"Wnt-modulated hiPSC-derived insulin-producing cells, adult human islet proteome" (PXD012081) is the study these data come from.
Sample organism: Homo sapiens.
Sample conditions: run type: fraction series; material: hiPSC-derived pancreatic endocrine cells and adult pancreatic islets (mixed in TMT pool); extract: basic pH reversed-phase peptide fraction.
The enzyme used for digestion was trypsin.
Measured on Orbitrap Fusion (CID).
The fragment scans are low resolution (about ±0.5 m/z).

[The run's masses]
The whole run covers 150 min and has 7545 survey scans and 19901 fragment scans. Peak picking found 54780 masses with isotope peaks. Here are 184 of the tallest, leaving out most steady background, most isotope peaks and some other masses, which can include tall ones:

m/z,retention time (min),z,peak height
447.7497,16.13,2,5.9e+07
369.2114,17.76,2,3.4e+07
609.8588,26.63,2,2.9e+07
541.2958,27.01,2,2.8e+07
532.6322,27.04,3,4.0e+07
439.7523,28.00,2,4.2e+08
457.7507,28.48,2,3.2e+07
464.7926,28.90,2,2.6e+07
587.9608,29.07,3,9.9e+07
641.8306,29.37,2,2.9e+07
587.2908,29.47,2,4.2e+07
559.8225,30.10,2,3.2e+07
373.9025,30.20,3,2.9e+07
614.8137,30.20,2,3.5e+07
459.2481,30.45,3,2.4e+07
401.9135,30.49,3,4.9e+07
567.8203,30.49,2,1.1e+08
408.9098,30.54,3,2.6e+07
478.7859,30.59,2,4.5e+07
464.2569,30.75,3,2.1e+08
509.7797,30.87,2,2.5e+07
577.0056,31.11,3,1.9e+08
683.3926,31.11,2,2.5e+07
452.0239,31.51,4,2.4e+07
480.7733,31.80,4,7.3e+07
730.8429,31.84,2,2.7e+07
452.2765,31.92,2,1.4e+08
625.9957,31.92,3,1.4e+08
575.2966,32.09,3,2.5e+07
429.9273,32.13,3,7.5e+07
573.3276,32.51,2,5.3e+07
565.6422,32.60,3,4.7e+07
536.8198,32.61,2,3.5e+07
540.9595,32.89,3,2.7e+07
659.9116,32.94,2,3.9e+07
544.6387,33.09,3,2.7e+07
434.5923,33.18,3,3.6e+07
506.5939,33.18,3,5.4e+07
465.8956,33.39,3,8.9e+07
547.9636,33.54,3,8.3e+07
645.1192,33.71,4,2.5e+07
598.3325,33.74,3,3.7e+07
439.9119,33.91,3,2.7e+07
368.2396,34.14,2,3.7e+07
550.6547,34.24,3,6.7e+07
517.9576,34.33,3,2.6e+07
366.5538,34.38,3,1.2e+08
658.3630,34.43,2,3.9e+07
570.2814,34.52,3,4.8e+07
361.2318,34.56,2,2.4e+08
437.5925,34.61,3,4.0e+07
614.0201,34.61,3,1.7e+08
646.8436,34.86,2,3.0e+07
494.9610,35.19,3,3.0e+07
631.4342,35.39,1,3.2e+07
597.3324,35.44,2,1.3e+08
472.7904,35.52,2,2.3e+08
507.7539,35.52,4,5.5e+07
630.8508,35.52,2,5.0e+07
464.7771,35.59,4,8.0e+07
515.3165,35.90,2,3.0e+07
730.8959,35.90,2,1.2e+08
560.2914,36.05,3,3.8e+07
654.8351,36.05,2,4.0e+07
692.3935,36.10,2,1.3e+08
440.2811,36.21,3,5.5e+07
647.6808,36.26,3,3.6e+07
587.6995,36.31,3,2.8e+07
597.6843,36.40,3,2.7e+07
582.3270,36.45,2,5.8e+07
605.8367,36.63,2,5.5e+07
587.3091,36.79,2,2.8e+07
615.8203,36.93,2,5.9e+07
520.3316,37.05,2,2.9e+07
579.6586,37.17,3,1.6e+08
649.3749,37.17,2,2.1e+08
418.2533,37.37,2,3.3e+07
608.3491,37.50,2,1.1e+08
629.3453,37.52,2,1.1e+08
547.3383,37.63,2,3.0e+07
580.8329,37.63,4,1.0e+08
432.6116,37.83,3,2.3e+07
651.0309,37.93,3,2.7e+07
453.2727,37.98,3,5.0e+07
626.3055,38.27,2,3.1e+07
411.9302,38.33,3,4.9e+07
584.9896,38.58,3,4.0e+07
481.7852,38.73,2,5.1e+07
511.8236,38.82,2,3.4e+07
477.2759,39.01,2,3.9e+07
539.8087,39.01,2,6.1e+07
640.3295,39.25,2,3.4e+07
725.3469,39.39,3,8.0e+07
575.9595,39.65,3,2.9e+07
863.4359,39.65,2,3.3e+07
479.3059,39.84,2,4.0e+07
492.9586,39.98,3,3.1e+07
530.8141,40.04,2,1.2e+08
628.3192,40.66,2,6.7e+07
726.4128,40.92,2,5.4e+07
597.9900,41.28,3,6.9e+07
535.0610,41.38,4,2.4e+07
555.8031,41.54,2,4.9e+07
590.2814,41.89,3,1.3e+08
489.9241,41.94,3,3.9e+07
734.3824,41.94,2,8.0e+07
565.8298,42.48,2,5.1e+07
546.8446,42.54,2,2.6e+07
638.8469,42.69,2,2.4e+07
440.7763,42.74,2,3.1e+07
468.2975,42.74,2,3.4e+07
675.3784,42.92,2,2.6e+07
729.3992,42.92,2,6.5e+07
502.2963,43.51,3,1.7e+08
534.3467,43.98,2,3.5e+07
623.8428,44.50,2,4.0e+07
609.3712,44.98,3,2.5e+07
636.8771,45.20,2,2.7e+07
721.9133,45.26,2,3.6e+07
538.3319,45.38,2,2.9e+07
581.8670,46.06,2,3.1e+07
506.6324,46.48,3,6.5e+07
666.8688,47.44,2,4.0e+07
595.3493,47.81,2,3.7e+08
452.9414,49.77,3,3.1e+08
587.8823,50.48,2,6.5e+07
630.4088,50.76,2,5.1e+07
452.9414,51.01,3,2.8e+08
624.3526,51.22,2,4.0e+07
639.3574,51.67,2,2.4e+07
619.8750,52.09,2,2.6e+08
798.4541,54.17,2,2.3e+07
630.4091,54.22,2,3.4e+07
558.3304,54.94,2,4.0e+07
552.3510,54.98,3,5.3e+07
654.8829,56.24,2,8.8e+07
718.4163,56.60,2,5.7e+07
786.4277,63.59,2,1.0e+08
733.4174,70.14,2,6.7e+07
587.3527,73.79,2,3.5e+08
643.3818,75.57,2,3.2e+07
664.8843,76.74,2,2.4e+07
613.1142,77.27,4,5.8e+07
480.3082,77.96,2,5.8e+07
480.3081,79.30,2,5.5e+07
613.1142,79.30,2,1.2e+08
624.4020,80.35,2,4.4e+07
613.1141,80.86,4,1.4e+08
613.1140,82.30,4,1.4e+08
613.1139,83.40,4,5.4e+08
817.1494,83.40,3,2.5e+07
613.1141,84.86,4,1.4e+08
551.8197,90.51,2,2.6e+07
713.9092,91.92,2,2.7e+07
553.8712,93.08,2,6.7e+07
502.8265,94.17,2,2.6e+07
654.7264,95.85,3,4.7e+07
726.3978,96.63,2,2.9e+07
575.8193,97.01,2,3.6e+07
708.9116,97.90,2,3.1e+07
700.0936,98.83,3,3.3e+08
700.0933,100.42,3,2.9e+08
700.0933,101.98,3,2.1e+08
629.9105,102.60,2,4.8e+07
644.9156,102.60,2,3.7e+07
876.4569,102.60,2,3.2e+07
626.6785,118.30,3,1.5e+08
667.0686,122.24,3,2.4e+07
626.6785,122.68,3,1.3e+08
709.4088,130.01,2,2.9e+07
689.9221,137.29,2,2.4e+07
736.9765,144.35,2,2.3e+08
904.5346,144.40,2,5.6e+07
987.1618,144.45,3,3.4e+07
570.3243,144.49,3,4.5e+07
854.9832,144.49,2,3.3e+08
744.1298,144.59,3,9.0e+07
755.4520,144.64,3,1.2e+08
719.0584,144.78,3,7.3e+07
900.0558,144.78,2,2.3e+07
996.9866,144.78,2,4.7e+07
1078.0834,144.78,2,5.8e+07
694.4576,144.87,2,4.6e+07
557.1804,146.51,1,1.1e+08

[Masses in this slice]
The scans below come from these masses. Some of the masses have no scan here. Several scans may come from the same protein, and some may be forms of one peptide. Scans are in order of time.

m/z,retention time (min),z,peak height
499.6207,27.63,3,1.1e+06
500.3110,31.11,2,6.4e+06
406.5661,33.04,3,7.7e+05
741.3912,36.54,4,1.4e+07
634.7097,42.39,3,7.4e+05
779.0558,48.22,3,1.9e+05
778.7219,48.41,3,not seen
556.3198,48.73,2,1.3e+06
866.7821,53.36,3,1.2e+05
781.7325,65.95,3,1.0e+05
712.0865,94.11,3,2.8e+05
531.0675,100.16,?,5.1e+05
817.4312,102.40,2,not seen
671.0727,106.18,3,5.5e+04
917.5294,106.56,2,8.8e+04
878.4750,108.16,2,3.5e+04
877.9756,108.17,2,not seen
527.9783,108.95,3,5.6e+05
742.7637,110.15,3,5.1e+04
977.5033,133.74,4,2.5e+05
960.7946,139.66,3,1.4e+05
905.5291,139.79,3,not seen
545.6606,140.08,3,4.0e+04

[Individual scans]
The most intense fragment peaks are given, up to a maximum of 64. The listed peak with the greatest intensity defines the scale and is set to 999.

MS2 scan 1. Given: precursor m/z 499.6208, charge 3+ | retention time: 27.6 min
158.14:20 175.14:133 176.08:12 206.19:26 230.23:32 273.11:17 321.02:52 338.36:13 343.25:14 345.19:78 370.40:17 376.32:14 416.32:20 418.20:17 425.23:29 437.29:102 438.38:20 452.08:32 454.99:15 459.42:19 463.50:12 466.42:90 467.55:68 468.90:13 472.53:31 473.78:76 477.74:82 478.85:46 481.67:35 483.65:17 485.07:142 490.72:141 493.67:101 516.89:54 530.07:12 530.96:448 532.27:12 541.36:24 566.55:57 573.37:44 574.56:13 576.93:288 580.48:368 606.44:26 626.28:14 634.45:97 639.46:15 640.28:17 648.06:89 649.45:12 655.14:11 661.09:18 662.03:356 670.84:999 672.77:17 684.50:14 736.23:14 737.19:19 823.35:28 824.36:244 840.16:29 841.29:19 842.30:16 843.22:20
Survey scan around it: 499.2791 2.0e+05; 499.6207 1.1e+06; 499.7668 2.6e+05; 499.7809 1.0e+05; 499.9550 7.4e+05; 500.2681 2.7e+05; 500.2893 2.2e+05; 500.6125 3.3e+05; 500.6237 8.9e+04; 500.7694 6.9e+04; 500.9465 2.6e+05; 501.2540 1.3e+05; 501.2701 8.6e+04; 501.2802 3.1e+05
Assigned peaks: [(175.14, "y1 +R"), (437.29, "y3 +VY"), (490.72, "y6^2 +GK[TMT6plex]E"), (541.36, "y7^2 +T"), (576.93, "y8^2 +A"), (345.19, "b1 +[TMT6plex]-D"), (416.32, "b2 +A"), (466.42, "b5^2 +TGK[TMT6plex]"), (530.96, "b6^2 +E"), (580.48, "b7^2 +V"), (662.03, "b8^2 +Y"), (493.67, "p-H2O^3"), (438.38, "y3 isotope")]
Interpretation: [TMT6plex]-DATGK[TMT6plex]EVYR
Confidence: 99%
Protein: Glycine dehydrogenase (decarboxylating), mitochondrial (GLDC, P23378)

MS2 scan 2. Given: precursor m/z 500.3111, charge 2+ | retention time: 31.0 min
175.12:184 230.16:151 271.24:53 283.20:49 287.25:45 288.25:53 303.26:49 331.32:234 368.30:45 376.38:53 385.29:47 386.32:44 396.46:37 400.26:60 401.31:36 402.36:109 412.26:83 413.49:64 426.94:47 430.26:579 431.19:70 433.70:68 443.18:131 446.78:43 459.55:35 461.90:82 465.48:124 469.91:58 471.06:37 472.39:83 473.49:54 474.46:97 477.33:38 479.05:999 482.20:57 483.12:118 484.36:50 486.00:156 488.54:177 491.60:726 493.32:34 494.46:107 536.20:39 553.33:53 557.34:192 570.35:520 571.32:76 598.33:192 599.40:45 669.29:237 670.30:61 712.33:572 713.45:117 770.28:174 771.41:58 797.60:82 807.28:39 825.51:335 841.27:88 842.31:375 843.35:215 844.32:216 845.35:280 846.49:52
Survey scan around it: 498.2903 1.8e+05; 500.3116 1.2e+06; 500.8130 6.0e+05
Assigned peaks: [(175.12, "y1 +R"), (288.25, "y2 +I"), (570.35, "y5 +PAN"), (669.29, "y6 +V"), (331.32, "b1 +[TMT6plex]-T"), (430.26, "b2 +V"), (598.33, "b4 +PA"), (712.33, "b5 +N"), (825.51, "b6 +I"), (271.24, "y2-NH3"), (385.29, "y3-NH3"), (553.33, "y5-NH3"), (412.26, "b2-H2O"), (303.26, "a1"), (402.36, "a2 or y3"), (491.60, "p-H2O^2"), (431.19, "b2 isotope"), (571.32, "y5 isotope"), (599.40, "b4 isotope"), (670.30, "y6 isotope"), (713.45, "b5 isotope")]
Interpretation: [TMT6plex]-TVPANIR
Confidence: 99%
Protein: Glycine dehydrogenase (decarboxylating), mitochondrial (GLDC, P23378)

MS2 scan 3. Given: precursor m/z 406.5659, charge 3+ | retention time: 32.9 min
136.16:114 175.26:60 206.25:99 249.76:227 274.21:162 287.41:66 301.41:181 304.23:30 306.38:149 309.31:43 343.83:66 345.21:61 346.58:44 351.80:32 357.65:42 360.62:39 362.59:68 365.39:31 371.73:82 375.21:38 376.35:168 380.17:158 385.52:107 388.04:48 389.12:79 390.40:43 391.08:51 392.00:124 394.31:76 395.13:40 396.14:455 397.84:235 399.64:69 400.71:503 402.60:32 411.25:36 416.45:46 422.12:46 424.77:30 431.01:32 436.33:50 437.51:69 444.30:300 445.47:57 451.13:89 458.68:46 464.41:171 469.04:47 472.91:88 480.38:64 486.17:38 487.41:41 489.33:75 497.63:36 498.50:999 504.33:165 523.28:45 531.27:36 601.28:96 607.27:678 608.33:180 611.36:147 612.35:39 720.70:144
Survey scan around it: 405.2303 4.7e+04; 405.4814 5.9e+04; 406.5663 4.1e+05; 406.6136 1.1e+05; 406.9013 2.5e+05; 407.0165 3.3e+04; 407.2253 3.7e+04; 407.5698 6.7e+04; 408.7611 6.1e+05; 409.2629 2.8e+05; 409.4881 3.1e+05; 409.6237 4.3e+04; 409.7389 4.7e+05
Assigned peaks: [(175.26, "y1 +R"), (274.21, "y2 +V"), (411.25, "y3 +H"), (206.25, "y3^2"), (498.50, "y4 +S"), (249.76, "y4^2"), (611.36, "y5 +I"), (306.38, "y5^2"), (345.21, "b1 +[TMT6plex]-D"), (444.30, "b2 +V"), (607.27, "b3 +Y"), (472.91, "b6^2 +ISH"), (400.71, "p-H2O^3"), (136.16, "imm Y"), (445.47, "b2 isotope"), (608.33, "b3 isotope"), (612.35, "y5 isotope")]
Interpretation: [TMT6plex]-DVYISHVR
Confidence: 99%
Protein: Zinc finger protein 532 (ZNF532, Q9HCE3)

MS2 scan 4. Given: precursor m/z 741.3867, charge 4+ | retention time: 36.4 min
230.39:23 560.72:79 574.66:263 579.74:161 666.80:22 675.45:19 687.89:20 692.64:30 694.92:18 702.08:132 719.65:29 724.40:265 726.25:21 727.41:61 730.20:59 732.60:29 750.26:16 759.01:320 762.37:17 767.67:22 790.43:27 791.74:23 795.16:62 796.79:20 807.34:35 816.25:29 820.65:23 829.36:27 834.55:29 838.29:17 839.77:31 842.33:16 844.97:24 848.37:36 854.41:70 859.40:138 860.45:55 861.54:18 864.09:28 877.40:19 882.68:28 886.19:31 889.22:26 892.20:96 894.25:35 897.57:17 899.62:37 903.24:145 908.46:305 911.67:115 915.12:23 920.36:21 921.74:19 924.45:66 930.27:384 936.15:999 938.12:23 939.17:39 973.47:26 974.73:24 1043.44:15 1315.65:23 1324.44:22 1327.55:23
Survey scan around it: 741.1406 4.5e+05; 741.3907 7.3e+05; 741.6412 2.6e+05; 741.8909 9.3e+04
Assigned peaks: [(579.74, "y11^2"), (759.01, "y15^2"), (908.46, "y18^2 +PSD"), (790.43, "b8"), (574.66, "b9^2 +K[TMT6plex]"), (795.16, "b14^2"), (903.24, "b16^2 +SE"), (702.08, "b19^3 +AAR"), (892.20, "b25^3"), (930.27, "b26^3 +N[Deamidated]")]
Interpretation: [TMT6plex]-GSSGGSGAK[TMT6plex]PSDAASEAARPATSTLN[Deamidated]R
Confidence: 85%
Protein: Eukaryotic translation initiation factor 4 gamma 1 (EIF4G1, Q04637)

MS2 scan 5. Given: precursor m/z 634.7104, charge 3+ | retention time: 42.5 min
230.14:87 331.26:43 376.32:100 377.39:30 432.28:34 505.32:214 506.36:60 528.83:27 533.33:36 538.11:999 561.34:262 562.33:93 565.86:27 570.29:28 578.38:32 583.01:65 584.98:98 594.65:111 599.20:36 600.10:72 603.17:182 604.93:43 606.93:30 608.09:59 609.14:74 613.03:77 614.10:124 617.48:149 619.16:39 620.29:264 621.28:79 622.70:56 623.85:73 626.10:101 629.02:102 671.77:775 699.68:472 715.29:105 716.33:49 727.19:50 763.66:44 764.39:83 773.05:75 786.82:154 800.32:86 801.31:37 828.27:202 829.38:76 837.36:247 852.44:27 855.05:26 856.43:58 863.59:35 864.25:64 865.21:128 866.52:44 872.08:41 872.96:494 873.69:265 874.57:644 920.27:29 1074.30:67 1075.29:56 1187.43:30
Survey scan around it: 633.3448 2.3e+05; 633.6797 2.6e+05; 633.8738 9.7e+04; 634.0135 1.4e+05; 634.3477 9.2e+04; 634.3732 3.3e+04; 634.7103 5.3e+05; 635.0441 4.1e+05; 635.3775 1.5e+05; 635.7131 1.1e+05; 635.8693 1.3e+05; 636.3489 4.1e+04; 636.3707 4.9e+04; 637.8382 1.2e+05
Assigned peaks: [(376.32, "y1 +K[TMT6plex]"), (505.32, "y2 +E"), (620.29, "y3 +D"), (538.11, "y5^2 +PK[TMT6plex]"), (594.65, "y6^2 +I"), (671.77, "y8^2 +PG"), (786.82, "y10^2 +TE"), (331.26, "b1 +[TMT6plex]-T"), (432.28, "b2 +T"), (561.34, "b3 +E"), (715.29, "b5 +PG"), (828.27, "b6 +I"), (699.68, "b9^2 +PK[TMT6plex]D"), (764.39, "b10^2 +E"), (603.17, "y3-NH3"), (614.10, "y7-H2O^2"), (533.33, "a3"), (629.02, "p-H2O^3"), (377.39, "y1 isotope"), (506.36, "y2 isotope"), (562.33, "b3 isotope"), (621.28, "y3 isotope"), (716.33, "b5 isotope"), (829.38, "b6 isotope")]
Interpretation: [TMT6plex]-TTEPGIPK[TMT6plex]DEK[TMT6plex]
Confidence: 99%
Protein: Dedicator of cytokinesis protein 6 (DOCK6, Q96HP0)

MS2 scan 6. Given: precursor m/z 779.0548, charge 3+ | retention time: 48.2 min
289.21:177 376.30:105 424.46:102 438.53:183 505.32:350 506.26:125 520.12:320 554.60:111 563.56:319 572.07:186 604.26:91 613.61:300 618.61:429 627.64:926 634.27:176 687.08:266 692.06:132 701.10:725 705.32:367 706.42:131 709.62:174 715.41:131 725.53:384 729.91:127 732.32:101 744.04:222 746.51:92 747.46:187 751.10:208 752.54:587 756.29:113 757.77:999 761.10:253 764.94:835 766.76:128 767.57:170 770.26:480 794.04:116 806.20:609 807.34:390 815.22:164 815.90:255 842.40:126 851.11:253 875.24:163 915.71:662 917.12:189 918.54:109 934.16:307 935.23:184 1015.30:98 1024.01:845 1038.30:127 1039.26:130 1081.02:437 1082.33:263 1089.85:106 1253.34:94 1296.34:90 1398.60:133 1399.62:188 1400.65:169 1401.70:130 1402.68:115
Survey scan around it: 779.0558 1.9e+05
Assigned peaks: [(289.21, "y2 +NR"), (505.32, "y4 +SE"), (634.27, "y5 +E"), (705.32, "y6 +A"), (806.20, "y7 +T"), (934.16, "y8 +Q"), (1296.34, "y11 +SQF"), (875.24, "b6"), (1038.30, "b7 +Y"), (520.12, "b7^2"), (563.56, "b8^2 +S"), (1253.34, "b9 +Q"), (627.64, "b9^2"), (701.10, "b10^2 +F"), (764.94, "b11^2 +Q"), (815.22, "b12^2 +T"), (851.11, "b13^2 +A"), (915.71, "b14^2 +E"), (1081.02, "b17^2 +SEN"), (687.08, "y6-H2O"), (506.26, "y4 isotope"), (706.42, "y6 isotope"), (807.34, "y7 isotope"), (935.23, "y8 isotope")]
Interpretation: [TMT6plex]-RSTSTLYSQFQTAESENR with an M+1 precursor
Confidence: 75%
Close rivals: [TMT6plex]-RSTSTLYSQFQ[Deamidated]TAESENR (confidence 20%)
Deamidation and a 13C precursor both add about 1 Da.
Protein: Myotubularin-related protein 5 (SBF1, O95248)

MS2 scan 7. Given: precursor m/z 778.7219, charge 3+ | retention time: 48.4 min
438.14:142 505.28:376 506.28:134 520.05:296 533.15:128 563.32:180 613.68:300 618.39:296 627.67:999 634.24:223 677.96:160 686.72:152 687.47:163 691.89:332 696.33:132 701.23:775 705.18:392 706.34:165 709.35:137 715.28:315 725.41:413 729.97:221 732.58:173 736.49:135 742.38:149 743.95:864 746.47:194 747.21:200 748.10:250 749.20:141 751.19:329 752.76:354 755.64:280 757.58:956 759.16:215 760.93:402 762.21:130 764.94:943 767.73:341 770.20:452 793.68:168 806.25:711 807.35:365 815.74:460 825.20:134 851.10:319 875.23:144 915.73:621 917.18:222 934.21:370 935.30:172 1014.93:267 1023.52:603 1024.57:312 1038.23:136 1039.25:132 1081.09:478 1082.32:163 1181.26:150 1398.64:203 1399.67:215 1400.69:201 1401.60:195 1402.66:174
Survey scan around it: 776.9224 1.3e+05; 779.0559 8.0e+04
Assigned peaks: [(505.28, "y4"), (634.24, "y5 +E"), (705.18, "y6 +A"), (806.25, "y7 +T"), (934.21, "y8 +Q"), (762.21, "b5"), (875.23, "b6 +L"), (438.14, "b6^2"), (563.32, "b8^2 +YS"), (627.67, "b9^2 +Q"), (701.23, "b10^2 +F"), (764.94, "b11^2 +Q"), (815.74, "b12^2 +T"), (851.10, "b13^2 +A"), (915.73, "b14^2 +E"), (1023.52, "b16^2 +SE"), (917.18, "y8-NH3"), (618.39, "b9-H2O^2"), (691.89, "b10-H2O^2"), (506.28, "y4 isotope"), (706.34, "y6 isotope"), (807.35, "y7 isotope"), (935.30, "y8 isotope")]
Interpretation: [TMT6plex]-RSTSTLYSQFQTAESENR
Confidence: 99%
Protein: Myotubularin-related protein 5 (SBF1, O95248)

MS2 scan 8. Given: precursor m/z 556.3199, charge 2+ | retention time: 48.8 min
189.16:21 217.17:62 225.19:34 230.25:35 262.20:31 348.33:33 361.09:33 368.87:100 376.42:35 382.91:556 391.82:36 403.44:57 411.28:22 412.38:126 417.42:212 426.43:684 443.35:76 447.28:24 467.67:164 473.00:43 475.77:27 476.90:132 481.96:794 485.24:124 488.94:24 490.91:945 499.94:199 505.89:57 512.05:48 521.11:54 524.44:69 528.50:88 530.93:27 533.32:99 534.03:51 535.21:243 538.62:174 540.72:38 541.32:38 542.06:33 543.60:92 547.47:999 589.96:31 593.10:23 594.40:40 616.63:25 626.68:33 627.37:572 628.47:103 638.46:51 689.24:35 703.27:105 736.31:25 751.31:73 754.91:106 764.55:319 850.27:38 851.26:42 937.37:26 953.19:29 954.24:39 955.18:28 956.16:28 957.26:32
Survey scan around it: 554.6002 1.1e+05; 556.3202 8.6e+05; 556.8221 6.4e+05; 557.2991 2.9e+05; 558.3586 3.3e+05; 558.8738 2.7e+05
Assigned peaks: [(348.33, "y3 +SEI"), (485.24, "y4 +H"), (443.35, "b2 +[TMT6plex]-VN"), (627.37, "b4 +LA"), (764.55, "b5 +H"), (382.91, "b5^2"), (490.91, "b7^2 +SE"), (528.50, "a3"), (426.43, "b6^2 or b2-NH3"), (547.47, "p-H2O^2"), (628.47, "b4 isotope")]
Interpretation: [TMT6plex]-VNLAHSEI
Confidence: 85%
Protein: Transmembrane protein 59 (TMEM59, Q9BXS4)

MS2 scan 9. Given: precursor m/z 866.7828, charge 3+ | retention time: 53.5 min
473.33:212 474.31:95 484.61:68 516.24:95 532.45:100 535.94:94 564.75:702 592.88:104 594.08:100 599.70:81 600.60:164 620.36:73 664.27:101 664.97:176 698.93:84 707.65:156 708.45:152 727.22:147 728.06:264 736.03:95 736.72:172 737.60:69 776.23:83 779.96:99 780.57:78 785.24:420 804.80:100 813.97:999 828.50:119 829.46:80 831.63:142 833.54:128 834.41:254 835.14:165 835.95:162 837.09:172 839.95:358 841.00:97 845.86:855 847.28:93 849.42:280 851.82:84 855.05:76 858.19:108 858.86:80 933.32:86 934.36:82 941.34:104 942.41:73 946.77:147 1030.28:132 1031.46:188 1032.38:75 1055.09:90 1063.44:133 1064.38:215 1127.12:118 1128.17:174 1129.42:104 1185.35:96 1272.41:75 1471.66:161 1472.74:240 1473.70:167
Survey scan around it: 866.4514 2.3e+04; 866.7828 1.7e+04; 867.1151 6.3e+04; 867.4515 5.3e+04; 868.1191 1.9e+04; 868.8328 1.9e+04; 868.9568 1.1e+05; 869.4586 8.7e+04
Assigned peaks: [(473.33, "y2 +PK[TMT6plex]"), (620.36, "y3 +M[Oxidation]"), (933.32, "y6 +PES"), (564.75, "y8^2 +PP"), (592.88, "y9^2 +G"), (828.50, "b5"), (941.34, "b6 +L"), (599.70, "b8^2 +QE"), (664.27, "b9^2 +E"), (1471.66, "b11 +SG"), (736.72, "b11^2"), (785.24, "b12^2 +P"), (833.54, "b13^2 +P"), (946.77, "b15^2 +PE"), (1063.44, "b17^2 +SM[Oxidation]"), (942.41, "b6 isotope")]
Interpretation: [TMT6plex]-LYQGHLQEESGPPPESM[Oxidation]PK[TMT6plex]
Confidence: 99%
Protein: Small ribosomal subunit protein mS40 (MRPS18B, Q9Y676)

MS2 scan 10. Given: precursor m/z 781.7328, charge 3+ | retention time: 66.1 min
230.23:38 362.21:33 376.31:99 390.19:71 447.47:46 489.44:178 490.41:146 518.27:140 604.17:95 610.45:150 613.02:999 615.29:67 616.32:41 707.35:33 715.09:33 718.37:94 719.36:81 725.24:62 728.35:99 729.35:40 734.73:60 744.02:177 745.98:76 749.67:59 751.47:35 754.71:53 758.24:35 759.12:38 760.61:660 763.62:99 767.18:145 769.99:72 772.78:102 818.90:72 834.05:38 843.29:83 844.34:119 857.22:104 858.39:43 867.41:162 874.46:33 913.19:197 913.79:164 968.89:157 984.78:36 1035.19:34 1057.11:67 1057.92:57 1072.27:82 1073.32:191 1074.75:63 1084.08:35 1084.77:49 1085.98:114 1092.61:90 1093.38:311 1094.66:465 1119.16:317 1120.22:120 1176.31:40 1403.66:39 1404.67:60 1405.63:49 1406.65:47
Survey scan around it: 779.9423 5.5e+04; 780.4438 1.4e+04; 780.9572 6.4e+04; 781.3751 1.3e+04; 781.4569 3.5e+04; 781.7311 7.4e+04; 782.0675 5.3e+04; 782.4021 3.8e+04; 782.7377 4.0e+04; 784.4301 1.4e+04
Assigned peaks: [(376.31, "y1 +K[TMT6plex]"), (610.45, "y3 +YA"), (725.24, "y4 +D"), (613.02, "y9^2"), (744.02, "y11^2 +FD"), (913.79, "y14^2 +PIE"), (390.19, "b1 +[TMT6plex]-C[Carbamidomethyl]"), (518.27, "b2 +Q"), (615.29, "b3 +P"), (728.35, "b4 +I"), (857.22, "b5 +E"), (867.41, "b13^2"), (984.78, "b15^2 +YA"), (707.35, "y4-H2O"), (362.21, "a1"), (729.35, "b4 isotope"), (858.39, "b5 isotope")]
Interpretation: [TMT6plex]-C[Carbamidomethyl]QPIEFDATGNRDYAK[TMT6plex]
Confidence: 99%
Protein: Integrin alpha-V (ITGAV, P06756)

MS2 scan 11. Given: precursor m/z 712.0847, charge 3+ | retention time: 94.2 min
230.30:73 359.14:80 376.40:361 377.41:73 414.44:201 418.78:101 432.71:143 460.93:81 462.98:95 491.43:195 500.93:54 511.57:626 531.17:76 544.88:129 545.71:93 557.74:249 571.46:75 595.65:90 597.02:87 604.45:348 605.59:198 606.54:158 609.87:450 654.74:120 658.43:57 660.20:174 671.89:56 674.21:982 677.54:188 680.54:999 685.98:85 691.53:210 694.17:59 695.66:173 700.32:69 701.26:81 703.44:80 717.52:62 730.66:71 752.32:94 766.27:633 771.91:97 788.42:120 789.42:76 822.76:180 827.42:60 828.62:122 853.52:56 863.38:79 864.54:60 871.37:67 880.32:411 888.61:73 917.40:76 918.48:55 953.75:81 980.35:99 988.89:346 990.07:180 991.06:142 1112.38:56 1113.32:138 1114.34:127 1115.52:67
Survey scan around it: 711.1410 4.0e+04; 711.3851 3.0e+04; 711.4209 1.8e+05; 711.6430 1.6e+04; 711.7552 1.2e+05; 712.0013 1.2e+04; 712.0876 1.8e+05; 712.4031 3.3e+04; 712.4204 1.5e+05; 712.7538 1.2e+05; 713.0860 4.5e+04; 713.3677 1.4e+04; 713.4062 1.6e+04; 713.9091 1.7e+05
Assigned peaks: [(376.40, "y1 +K[TMT6plex]"), (491.43, "y2 +D"), (604.45, "y3 +I"), (717.52, "y4 +I"), (788.42, "y5 +A"), (888.61, "y11^2"), (432.71, "b3^2 +[TMT6plex]-EK[TMT6plex]F"), (544.88, "b5^2 +PQ"), (674.21, "b7^2 +EE"), (766.27, "b9^2 +AI"), (822.76, "b10^2 +I"), (880.32, "b11^2 +D"), (377.41, "y1 isotope"), (789.42, "y5 isotope")]
Interpretation: [TMT6plex]-EK[TMT6plex]FPQEEAIIDK[TMT6plex]
Confidence: 99%
Protein: All-trans-retinol 13,14-reductase (RETSAT, Q6NUM9)

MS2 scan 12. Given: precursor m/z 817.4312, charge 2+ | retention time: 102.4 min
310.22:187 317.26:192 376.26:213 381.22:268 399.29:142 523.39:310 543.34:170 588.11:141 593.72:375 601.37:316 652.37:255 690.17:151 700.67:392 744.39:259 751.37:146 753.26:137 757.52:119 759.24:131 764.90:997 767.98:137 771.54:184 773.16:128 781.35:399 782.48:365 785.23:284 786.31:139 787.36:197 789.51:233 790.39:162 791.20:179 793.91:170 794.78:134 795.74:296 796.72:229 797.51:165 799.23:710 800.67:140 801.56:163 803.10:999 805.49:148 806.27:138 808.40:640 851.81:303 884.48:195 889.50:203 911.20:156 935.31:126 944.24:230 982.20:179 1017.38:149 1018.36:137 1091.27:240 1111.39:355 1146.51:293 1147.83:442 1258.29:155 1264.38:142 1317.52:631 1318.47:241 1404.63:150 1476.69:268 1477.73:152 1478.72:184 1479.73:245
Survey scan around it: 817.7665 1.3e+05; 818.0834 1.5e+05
Assigned peaks: [(376.26, "y1 +K[TMT6plex]"), (523.39, "y2 +F"), (652.37, "y3 +E"), (781.35, "y4 +E"), (944.24, "y5 +Y"), (1091.27, "y6 +F"), (1317.52, "y8 +PE"), (317.26, "b1 +[TMT6plex]-S"), (543.34, "b3 +PE"), (690.17, "b4 +F"), (982.20, "b6 +YE"), (1111.39, "b7 +E"), (1258.29, "b8 +F"), (808.40, "p-H2O^2"), (1318.47, "y8 isotope")]
Interpretation: [TMT6plex]-SPEFYEEFK[TMT6plex]
Confidence: 99%
Protein: Dedicator of cytokinesis protein 6 (DOCK6, Q96HP0)

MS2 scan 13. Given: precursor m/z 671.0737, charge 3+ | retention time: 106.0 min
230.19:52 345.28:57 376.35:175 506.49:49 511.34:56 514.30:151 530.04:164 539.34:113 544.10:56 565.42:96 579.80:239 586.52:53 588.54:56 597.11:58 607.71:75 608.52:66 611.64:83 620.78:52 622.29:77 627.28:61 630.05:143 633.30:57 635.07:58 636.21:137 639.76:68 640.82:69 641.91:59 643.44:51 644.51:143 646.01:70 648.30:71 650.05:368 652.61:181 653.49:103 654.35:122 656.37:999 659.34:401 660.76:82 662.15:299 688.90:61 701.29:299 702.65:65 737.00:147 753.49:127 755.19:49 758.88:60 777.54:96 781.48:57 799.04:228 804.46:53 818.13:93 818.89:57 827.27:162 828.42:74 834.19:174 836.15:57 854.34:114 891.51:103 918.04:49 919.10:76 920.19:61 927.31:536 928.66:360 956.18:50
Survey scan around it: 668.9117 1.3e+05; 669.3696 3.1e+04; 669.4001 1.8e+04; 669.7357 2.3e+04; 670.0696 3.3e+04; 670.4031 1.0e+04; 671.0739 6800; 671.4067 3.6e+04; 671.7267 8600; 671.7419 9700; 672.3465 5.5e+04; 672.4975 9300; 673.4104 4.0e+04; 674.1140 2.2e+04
Assigned peaks: [(376.35, "y1 +K[TMT6plex]"), (539.34, "y2 +Y"), (652.61, "y3 +L"), (753.49, "y4 +T"), (854.34, "y5 +T"), (656.37, "y7^2 +K[TMT6plex]V"), (777.54, "y9^2 +QD"), (834.19, "y10^2 +I"), (345.28, "b1 +[TMT6plex]-D"), (586.52, "b3 +IQ"), (701.29, "b4 +D"), (530.04, "b5^2 +K[TMT6plex]"), (579.80, "b6^2 +V"), (630.05, "b7^2 +T"), (737.00, "b9^2 +TL")]
Interpretation: [TMT6plex]-DIQDK[TMT6plex]VTTLYK[TMT6plex]
Confidence: 99%
Protein: Mucin-16 (MUC16, Q8WXI7)

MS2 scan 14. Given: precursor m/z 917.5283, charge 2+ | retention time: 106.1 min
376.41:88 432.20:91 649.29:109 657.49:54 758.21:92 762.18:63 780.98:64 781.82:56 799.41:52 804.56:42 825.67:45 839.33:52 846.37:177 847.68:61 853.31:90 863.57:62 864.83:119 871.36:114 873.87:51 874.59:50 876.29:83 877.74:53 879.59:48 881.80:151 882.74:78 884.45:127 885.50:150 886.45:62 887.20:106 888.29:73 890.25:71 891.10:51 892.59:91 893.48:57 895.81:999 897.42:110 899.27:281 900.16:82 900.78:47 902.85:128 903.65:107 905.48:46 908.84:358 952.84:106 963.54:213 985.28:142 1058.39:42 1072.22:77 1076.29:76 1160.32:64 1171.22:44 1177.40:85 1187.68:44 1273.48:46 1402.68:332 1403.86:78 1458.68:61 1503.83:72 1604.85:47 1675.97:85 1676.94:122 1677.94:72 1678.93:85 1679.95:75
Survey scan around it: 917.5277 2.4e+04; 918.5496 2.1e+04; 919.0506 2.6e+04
Assigned peaks: [(376.41, "y1 +K[TMT6plex]"), (649.29, "y3 +C[Carbamidomethyl]L"), (876.29, "y5 +NL"), (963.54, "y6 +S"), (1177.40, "y8 +TL"), (1402.68, "y10 +PQ"), (1503.83, "y11 +T"), (432.20, "b2 +[TMT6plex]-TT"), (657.49, "b4 +PQ"), (758.21, "b5 +T"), (871.36, "b6 +L"), (1458.68, "b11"), (1058.39, "y7-H2O"), (853.31, "b6-H2O"), (908.84, "p-H2O^2"), (1403.86, "y10 isotope")]
Interpretation: [TMT6plex]-TTPQTLSNLC[Carbamidomethyl]LK[TMT6plex]
Confidence: 99%
Protein: Protein argonaute-2 (AGO2, Q9UKV8)

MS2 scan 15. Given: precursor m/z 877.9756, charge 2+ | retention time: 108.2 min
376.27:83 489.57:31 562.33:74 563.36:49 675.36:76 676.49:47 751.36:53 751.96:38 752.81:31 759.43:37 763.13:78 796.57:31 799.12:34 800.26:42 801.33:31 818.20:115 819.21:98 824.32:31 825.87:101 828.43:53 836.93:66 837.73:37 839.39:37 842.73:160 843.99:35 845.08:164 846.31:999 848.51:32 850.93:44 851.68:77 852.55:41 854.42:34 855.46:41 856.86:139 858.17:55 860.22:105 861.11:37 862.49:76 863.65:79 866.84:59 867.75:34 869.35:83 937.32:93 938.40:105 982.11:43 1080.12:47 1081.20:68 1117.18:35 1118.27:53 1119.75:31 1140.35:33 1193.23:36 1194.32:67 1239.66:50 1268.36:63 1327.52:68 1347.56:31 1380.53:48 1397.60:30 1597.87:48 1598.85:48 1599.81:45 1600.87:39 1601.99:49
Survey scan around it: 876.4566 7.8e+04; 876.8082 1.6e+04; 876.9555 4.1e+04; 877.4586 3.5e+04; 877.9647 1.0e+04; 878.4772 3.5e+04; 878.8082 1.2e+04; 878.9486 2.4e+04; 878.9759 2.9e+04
Assigned peaks: [(376.27, "y1 +K[TMT6plex]"), (562.33, "y2 +W"), (675.36, "y3 +L"), (937.32, "y5 +YV"), (818.20, "b6"), (800.26, "b6-H2O")]
Interpretation: [TMT6plex]-EEGASDYVLWK[TMT6plex]
Confidence: 90%
Protein: Protein GPR108 (GPR108, Q9NPR9)

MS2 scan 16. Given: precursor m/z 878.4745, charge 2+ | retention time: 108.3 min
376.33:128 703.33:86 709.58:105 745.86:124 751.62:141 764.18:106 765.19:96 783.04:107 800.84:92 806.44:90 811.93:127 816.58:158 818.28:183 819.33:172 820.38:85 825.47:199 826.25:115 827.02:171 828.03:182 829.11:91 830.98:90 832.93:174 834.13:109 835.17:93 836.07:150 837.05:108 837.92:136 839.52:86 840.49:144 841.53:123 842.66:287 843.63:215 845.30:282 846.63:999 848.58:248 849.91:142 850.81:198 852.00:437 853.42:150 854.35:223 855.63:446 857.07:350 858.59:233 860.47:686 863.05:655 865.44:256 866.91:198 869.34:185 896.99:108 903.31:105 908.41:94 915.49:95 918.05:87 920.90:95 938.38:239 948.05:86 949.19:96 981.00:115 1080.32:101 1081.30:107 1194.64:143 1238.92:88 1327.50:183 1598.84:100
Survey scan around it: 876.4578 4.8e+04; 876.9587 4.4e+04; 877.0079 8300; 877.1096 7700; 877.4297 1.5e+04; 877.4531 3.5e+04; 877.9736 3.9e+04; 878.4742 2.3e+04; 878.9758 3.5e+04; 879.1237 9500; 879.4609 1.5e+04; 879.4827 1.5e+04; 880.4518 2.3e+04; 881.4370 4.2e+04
Assigned peaks: [(376.33, "y1 +K[TMT6plex]"), (703.33, "b5"), (818.28, "b6 +D"), (1080.32, "b8 +YV")]
Interpretation: [TMT6plex]-EEGASDYVLWK[TMT6plex] with an M+1 precursor
Confidence: 45%
Protein: Protein GPR108 (GPR108, Q9NPR9), if the peptide is right

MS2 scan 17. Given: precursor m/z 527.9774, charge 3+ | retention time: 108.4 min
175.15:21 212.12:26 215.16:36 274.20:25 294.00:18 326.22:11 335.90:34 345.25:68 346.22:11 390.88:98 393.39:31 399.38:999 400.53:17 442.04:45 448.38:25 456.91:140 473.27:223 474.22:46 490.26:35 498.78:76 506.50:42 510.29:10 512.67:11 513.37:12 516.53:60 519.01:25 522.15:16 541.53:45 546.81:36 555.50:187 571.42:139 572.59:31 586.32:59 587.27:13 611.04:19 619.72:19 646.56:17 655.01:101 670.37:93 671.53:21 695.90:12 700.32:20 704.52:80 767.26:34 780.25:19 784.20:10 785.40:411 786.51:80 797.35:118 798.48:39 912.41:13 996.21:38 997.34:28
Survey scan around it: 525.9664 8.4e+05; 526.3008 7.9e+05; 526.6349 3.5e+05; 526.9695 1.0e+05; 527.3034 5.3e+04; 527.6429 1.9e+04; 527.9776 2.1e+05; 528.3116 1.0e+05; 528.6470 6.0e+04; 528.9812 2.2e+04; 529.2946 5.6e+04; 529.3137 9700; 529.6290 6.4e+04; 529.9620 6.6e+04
Assigned peaks: [(473.27, "y2 +PK[TMT6plex]"), (785.40, "y5 +QIA"), (393.39, "y5^2"), (442.04, "y6^2 +P"), (490.26, "y7^2 +P"), (797.35, "b5"), (399.38, "b5^2"), (555.50, "b8^2 +QIA"), (586.32, "b3-NH3"), (474.22, "y2 isotope"), (587.27, "b3-NH3 isotope"), (786.51, "y5 isotope"), (798.48, "b5 isotope")]
Interpretation: [TMT6plex]-MNQPPQIAPK[TMT6plex]
Confidence: 45%
Close rivals: [TMT6plex]-PFHSVPSQPK[TMT6plex] (confidence 10%); [TMT6plex]-MNQPPQAIPK[TMT6plex] (confidence 5%)
Protein: Eukaryotic translation initiation factor 4 gamma 1 (EIF4G1, Q04637), if the peptide is right

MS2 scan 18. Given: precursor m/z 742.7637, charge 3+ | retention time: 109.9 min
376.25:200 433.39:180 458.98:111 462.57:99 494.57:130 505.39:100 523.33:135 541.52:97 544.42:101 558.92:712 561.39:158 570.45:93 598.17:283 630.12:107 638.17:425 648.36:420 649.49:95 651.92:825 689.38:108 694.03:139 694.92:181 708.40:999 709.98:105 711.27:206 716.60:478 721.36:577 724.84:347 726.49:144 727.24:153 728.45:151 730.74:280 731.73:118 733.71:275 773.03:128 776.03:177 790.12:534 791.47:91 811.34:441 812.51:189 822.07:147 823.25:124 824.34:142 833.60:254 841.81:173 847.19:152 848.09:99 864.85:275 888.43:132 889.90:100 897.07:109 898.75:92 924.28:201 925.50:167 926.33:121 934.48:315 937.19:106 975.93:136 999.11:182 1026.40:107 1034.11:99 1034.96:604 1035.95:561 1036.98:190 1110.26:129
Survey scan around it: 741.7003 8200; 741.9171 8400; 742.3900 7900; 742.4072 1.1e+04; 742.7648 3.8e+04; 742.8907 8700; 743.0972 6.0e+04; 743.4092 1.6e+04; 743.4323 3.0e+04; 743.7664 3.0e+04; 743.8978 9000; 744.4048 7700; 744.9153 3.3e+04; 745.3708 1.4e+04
Assigned peaks: [(376.25, "y1 +K[TMT6plex]"), (433.39, "y2 +G"), (561.39, "y3 +Q"), (648.36, "y4 +S"), (811.34, "y5 +Y"), (924.28, "y6 +L"), (934.48, "y12^2"), (458.98, "b4^2"), (558.92, "b6^2 +AE"), (651.92, "b7^2 +W"), (708.40, "b8^2 +L"), (790.12, "b9^2 +Y"), (833.60, "b10^2 +S"), (649.49, "y4 isotope"), (812.51, "y5 isotope")]
Interpretation: [TMT6plex]-ESLK[TMT6plex]AEWLYSQGK[TMT6plex]
Confidence: 99%
Protein: Centrosomal protein of 97 kDa (CEP97, Q8IW35)

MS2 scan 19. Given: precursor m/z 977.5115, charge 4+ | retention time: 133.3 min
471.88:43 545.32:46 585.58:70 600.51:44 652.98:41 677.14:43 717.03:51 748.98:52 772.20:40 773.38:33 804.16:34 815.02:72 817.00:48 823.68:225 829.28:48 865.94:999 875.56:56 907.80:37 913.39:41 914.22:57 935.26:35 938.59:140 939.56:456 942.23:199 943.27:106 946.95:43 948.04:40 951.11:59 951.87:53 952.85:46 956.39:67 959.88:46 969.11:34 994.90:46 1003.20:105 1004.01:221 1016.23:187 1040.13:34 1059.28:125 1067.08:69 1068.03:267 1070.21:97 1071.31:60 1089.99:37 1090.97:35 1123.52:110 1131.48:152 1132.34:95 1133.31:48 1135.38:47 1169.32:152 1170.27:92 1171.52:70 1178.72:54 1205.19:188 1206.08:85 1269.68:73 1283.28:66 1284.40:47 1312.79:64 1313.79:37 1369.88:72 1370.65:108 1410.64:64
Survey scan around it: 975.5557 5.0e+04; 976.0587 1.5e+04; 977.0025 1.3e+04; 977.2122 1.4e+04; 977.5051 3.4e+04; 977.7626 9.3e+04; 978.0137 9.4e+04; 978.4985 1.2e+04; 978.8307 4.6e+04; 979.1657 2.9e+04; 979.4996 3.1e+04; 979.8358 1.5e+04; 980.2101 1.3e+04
Assigned peaks: [(865.94, "y12^2"), (1003.20, "y14^2 +EF"), (1068.03, "y15^2 +Q"), (1131.48, "y16^2 +Q"), (1205.19, "y17^2 +F"), (772.20, "b6"), (829.28, "b7 +G"), (942.23, "b8 +I"), (1070.21, "b9 +Q"), (1169.32, "b10 +V"), (1370.65, "b12 +NS"), (1016.23, "b17^2"), (943.27, "b8 isotope"), (1071.31, "b9 isotope"), (1170.27, "b10 isotope")]
Interpretation: [TMT6plex]-QGGQGDGIQVNSQFQQEFPSLQAAGDQEK[TMT6plex]K[TMT6plex]
Confidence: 99%
Protein: Protein PRRC2C (PRRC2C, Q9Y520)

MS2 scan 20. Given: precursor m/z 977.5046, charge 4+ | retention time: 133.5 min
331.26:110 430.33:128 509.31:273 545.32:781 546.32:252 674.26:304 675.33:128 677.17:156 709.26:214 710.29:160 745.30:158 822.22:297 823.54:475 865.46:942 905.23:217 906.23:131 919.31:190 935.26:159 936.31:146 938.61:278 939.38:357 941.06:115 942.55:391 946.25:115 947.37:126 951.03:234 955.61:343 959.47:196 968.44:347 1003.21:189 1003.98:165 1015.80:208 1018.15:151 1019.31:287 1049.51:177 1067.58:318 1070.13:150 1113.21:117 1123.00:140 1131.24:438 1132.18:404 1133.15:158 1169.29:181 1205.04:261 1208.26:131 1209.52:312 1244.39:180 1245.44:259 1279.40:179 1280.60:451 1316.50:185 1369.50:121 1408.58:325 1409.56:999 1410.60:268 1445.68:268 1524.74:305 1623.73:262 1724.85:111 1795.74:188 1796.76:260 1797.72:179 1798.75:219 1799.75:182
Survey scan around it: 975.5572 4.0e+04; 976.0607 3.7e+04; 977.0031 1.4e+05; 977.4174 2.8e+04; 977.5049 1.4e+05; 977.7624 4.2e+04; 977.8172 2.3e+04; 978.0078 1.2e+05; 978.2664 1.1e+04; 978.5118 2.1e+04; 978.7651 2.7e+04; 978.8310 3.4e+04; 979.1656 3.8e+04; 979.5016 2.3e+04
Same precursor as scan 19 and at about the same time. Recurring here: that scan's b8, y12^2, y15^2 and y17^2.
Assigned peaks: [(865.46, "y12^2"), (939.38, "y13^2 +F"), (1067.58, "y15^2 +QE"), (1205.04, "y17^2 +FQ"), (942.55, "b8"), (823.54, "b14^2")]
Interpretation: [TMT6plex]-QGGQGDGIQVNSQFQQEFPSLQAAGDQEK[TMT6plex]K[TMT6plex]
Confidence: 90%
Protein: Protein PRRC2C (PRRC2C, Q9Y520)

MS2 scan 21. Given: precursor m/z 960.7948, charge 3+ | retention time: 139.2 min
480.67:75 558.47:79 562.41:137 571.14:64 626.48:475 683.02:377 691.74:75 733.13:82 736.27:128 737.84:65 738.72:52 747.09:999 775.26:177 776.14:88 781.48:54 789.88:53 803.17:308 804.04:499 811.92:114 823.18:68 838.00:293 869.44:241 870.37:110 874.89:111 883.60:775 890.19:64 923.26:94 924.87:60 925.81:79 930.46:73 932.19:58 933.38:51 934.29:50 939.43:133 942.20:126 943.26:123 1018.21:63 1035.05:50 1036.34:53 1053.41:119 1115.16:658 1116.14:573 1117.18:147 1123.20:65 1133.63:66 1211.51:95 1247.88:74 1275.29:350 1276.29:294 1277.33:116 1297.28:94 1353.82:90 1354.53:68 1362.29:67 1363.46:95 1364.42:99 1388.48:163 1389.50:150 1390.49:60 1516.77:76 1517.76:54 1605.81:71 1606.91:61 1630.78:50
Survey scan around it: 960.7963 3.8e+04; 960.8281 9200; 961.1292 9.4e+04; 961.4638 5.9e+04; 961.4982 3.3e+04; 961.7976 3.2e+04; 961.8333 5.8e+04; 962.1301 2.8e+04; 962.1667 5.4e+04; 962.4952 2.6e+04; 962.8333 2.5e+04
Assigned peaks: [(775.26, "y6"), (890.19, "y7 +D"), (1018.21, "y9 +GA"), (1275.29, "y11 +C[Carbamidomethyl]P"), (1388.48, "y12 +L"), (736.27, "b4"), (823.18, "b5 +S"), (480.67, "b6^2 +H"), (562.41, "b7^2 +Y"), (626.48, "b8^2 +Q"), (1364.42, "b9 +L"), (683.02, "b9^2"), (747.09, "b10^2 +Q"), (1605.81, "b11 +L"), (803.17, "b11^2"), (883.60, "b12^2 +C[Carbamidomethyl]"), (1053.41, "b16^2"), (1133.63, "b17^2 +C[Carbamidomethyl]"), (1247.88, "b19^2 +PM"), (1297.28, "b20^2 +V"), (1353.82, "b21^2 +I"), (874.89, "b12-NH3^2 or b12-H2O^2"), (923.26, "b13-NH3^2 or b13-H2O^2"), (776.14, "y6 isotope"), (1276.29, "y11 isotope"), (1389.50, "y12 isotope"), (1606.91, "b11 isotope")]
Interpretation: [TMT6plex]-DYVESHYQLQLC[Carbamidomethyl]PGADC[Carbamidomethyl]PMVIR
Confidence: 99%
Protein: E3 ubiquitin-protein ligase ARIH2 (ARIH2, O95376)

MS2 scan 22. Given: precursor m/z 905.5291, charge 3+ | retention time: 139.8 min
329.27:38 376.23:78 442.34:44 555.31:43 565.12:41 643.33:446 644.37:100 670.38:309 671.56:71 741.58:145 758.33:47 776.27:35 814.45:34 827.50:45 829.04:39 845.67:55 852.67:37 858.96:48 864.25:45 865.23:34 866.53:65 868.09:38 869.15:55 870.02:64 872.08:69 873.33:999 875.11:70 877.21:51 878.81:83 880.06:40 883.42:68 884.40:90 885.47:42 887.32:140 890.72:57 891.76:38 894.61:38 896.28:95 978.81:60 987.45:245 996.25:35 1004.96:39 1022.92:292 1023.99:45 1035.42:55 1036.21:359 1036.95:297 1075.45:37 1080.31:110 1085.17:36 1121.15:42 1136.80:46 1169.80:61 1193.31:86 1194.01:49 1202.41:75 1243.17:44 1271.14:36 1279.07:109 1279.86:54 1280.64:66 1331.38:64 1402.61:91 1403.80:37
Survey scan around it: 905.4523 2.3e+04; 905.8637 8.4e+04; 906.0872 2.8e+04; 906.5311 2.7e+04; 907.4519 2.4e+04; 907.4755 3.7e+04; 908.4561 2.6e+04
Assigned peaks: [(376.23, "y1 +K[TMT6plex]"), (643.33, "y4 +PAV"), (758.33, "y5 +D"), (858.96, "y13^2"), (987.45, "y15^2 +PC[Carbamidomethyl]"), (1022.92, "y16^2 +A"), (1080.31, "y17^2 +D"), (329.27, "b1 +[TMT6plex]-V"), (442.34, "b2 +L"), (555.31, "b3 +L"), (670.38, "b4 +D"), (741.58, "b5 +A"), (1036.21, "b16^2"), (1085.17, "b17^2 +P"), (644.37, "y4 isotope"), (671.56, "b4 isotope")]
Interpretation: [TMT6plex]-VLLDAPC[Carbamidomethyl]SGTGVISK[TMT6plex]DPAVK[TMT6plex]
Confidence: 99%
Protein: 28S rRNA (cytosine(4447)-C(5))-methyltransferase (NOP2, P46087)

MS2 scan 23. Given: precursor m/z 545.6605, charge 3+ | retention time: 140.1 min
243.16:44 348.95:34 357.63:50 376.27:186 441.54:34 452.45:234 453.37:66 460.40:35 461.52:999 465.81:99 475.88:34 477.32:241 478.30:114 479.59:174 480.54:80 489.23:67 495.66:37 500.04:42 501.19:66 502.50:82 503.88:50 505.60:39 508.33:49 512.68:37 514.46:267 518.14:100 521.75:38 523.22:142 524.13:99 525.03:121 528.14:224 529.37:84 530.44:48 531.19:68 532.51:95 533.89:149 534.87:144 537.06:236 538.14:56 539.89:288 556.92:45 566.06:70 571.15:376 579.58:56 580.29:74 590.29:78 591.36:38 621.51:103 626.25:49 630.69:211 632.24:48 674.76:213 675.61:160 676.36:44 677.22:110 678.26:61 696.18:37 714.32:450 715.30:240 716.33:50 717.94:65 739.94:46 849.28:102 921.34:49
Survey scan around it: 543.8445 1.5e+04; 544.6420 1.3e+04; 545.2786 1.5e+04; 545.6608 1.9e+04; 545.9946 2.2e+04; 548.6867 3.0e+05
Assigned peaks: [(376.27, "y1 +K[TMT6plex]"), (477.32, "y2 +T"), (590.29, "y3 +L"), (677.22, "y4 +S"), (461.52, "y6^2 +PF"), (518.14, "y7^2 +L"), (714.32, "b4"), (479.59, "b6^2 +PF"), (523.22, "b7^2 +S"), (630.69, "b9^2 +LT"), (452.45, "y6-H2O^2"), (571.15, "b8-H2O^2"), (514.46, "b2 or b7-H2O^2"), (539.89, "p-H2O^3"), (591.36, "y3 isotope"), (678.26, "y4 isotope"), (715.30, "b4 isotope")]
Interpretation: [TMT6plex]-FHSLPFSLTK[TMT6plex]
Confidence: 99%
Protein: Ubiquitin carboxyl-terminal hydrolase CYLD (CYLD, Q9NQC7)

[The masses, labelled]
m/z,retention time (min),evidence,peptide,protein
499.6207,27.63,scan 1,[TMT6plex]-DATGK[TMT6plex]EVYR,GLDC
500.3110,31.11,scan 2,[TMT6plex]-TVPANIR,GLDC
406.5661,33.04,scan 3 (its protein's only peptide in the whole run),[TMT6plex]-DVYISHVR,ZNF532 (rests on one peptide)
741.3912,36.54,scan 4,[TMT6plex]-GSSGGSGAK[TMT6plex]PSDAASEAARPATSTLN[Deamidated]R,EIF4G1
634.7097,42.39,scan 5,[TMT6plex]-TTEPGIPK[TMT6plex]DEK[TMT6plex],DOCK6
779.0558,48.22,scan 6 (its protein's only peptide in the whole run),[TMT6plex]-RSTSTLYSQFQTAESENR with an M+1 precursor (uncertain),SBF1 (rests on one peptide)
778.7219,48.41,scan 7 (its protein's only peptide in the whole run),[TMT6plex]-RSTSTLYSQFQTAESENR,SBF1 (rests on one peptide)
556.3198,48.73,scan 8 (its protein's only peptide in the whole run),[TMT6plex]-VNLAHSEI,TMEM59 (rests on one peptide)
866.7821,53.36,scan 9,[TMT6plex]-LYQGHLQEESGPPPESM[Oxidation]PK[TMT6plex],MRPS18B
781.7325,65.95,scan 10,[TMT6plex]-C[Carbamidomethyl]QPIEFDATGNRDYAK[TMT6plex],ITGAV
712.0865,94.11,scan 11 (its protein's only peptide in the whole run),[TMT6plex]-EK[TMT6plex]FPQEEAIIDK[TMT6plex],RETSAT (rests on one peptide)
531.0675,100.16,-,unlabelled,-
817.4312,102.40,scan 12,[TMT6plex]-SPEFYEEFK[TMT6plex],DOCK6
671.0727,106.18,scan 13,[TMT6plex]-DIQDK[TMT6plex]VTTLYK[TMT6plex],MUC16
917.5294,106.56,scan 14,[TMT6plex]-TTPQTLSNLC[Carbamidomethyl]LK[TMT6plex],AGO2
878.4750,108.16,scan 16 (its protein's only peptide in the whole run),[TMT6plex]-EEGASDYVLWK[TMT6plex] with an M+1 precursor (only a guess),"GPR108, if the peptide is right (rests on one peptide)"
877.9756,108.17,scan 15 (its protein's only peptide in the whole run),[TMT6plex]-EEGASDYVLWK[TMT6plex],GPR108 (rests on one peptide)
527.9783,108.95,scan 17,[TMT6plex]-MNQPPQIAPK[TMT6plex] (only a guess),"EIF4G1, if the peptide is right"
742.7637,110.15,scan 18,[TMT6plex]-ESLK[TMT6plex]AEWLYSQGK[TMT6plex],CEP97
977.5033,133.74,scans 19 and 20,[TMT6plex]-QGGQGDGIQVNSQFQQEFPSLQAAGDQEK[TMT6plex]K[TMT6plex],PRRC2C
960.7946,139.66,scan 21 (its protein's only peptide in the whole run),[TMT6plex]-DYVESHYQLQLC[Carbamidomethyl]PGADC[Carbamidomethyl]PMVIR,ARIH2 (rests on one peptide)
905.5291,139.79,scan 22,[TMT6plex]-VLLDAPC[Carbamidomethyl]SGTGVISK[TMT6plex]DPAVK[TMT6plex],NOP2
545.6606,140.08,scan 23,[TMT6plex]-FHSLPFSLTK[TMT6plex],CYLD

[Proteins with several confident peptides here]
- Scans 1 and 2: 2 peptides of Glycine dehydrogenase (decarboxylating), mitochondrial (GLDC, P23378). These scans cover residues 94-100 and 354-362 of its 1020 residues.
- Scans 5 and 12: 2 peptides of Dedicator of cytokinesis protein 6 (DOCK6, Q96HP0). These scans cover residues 94-104 and 612-620 of its 2047 residues.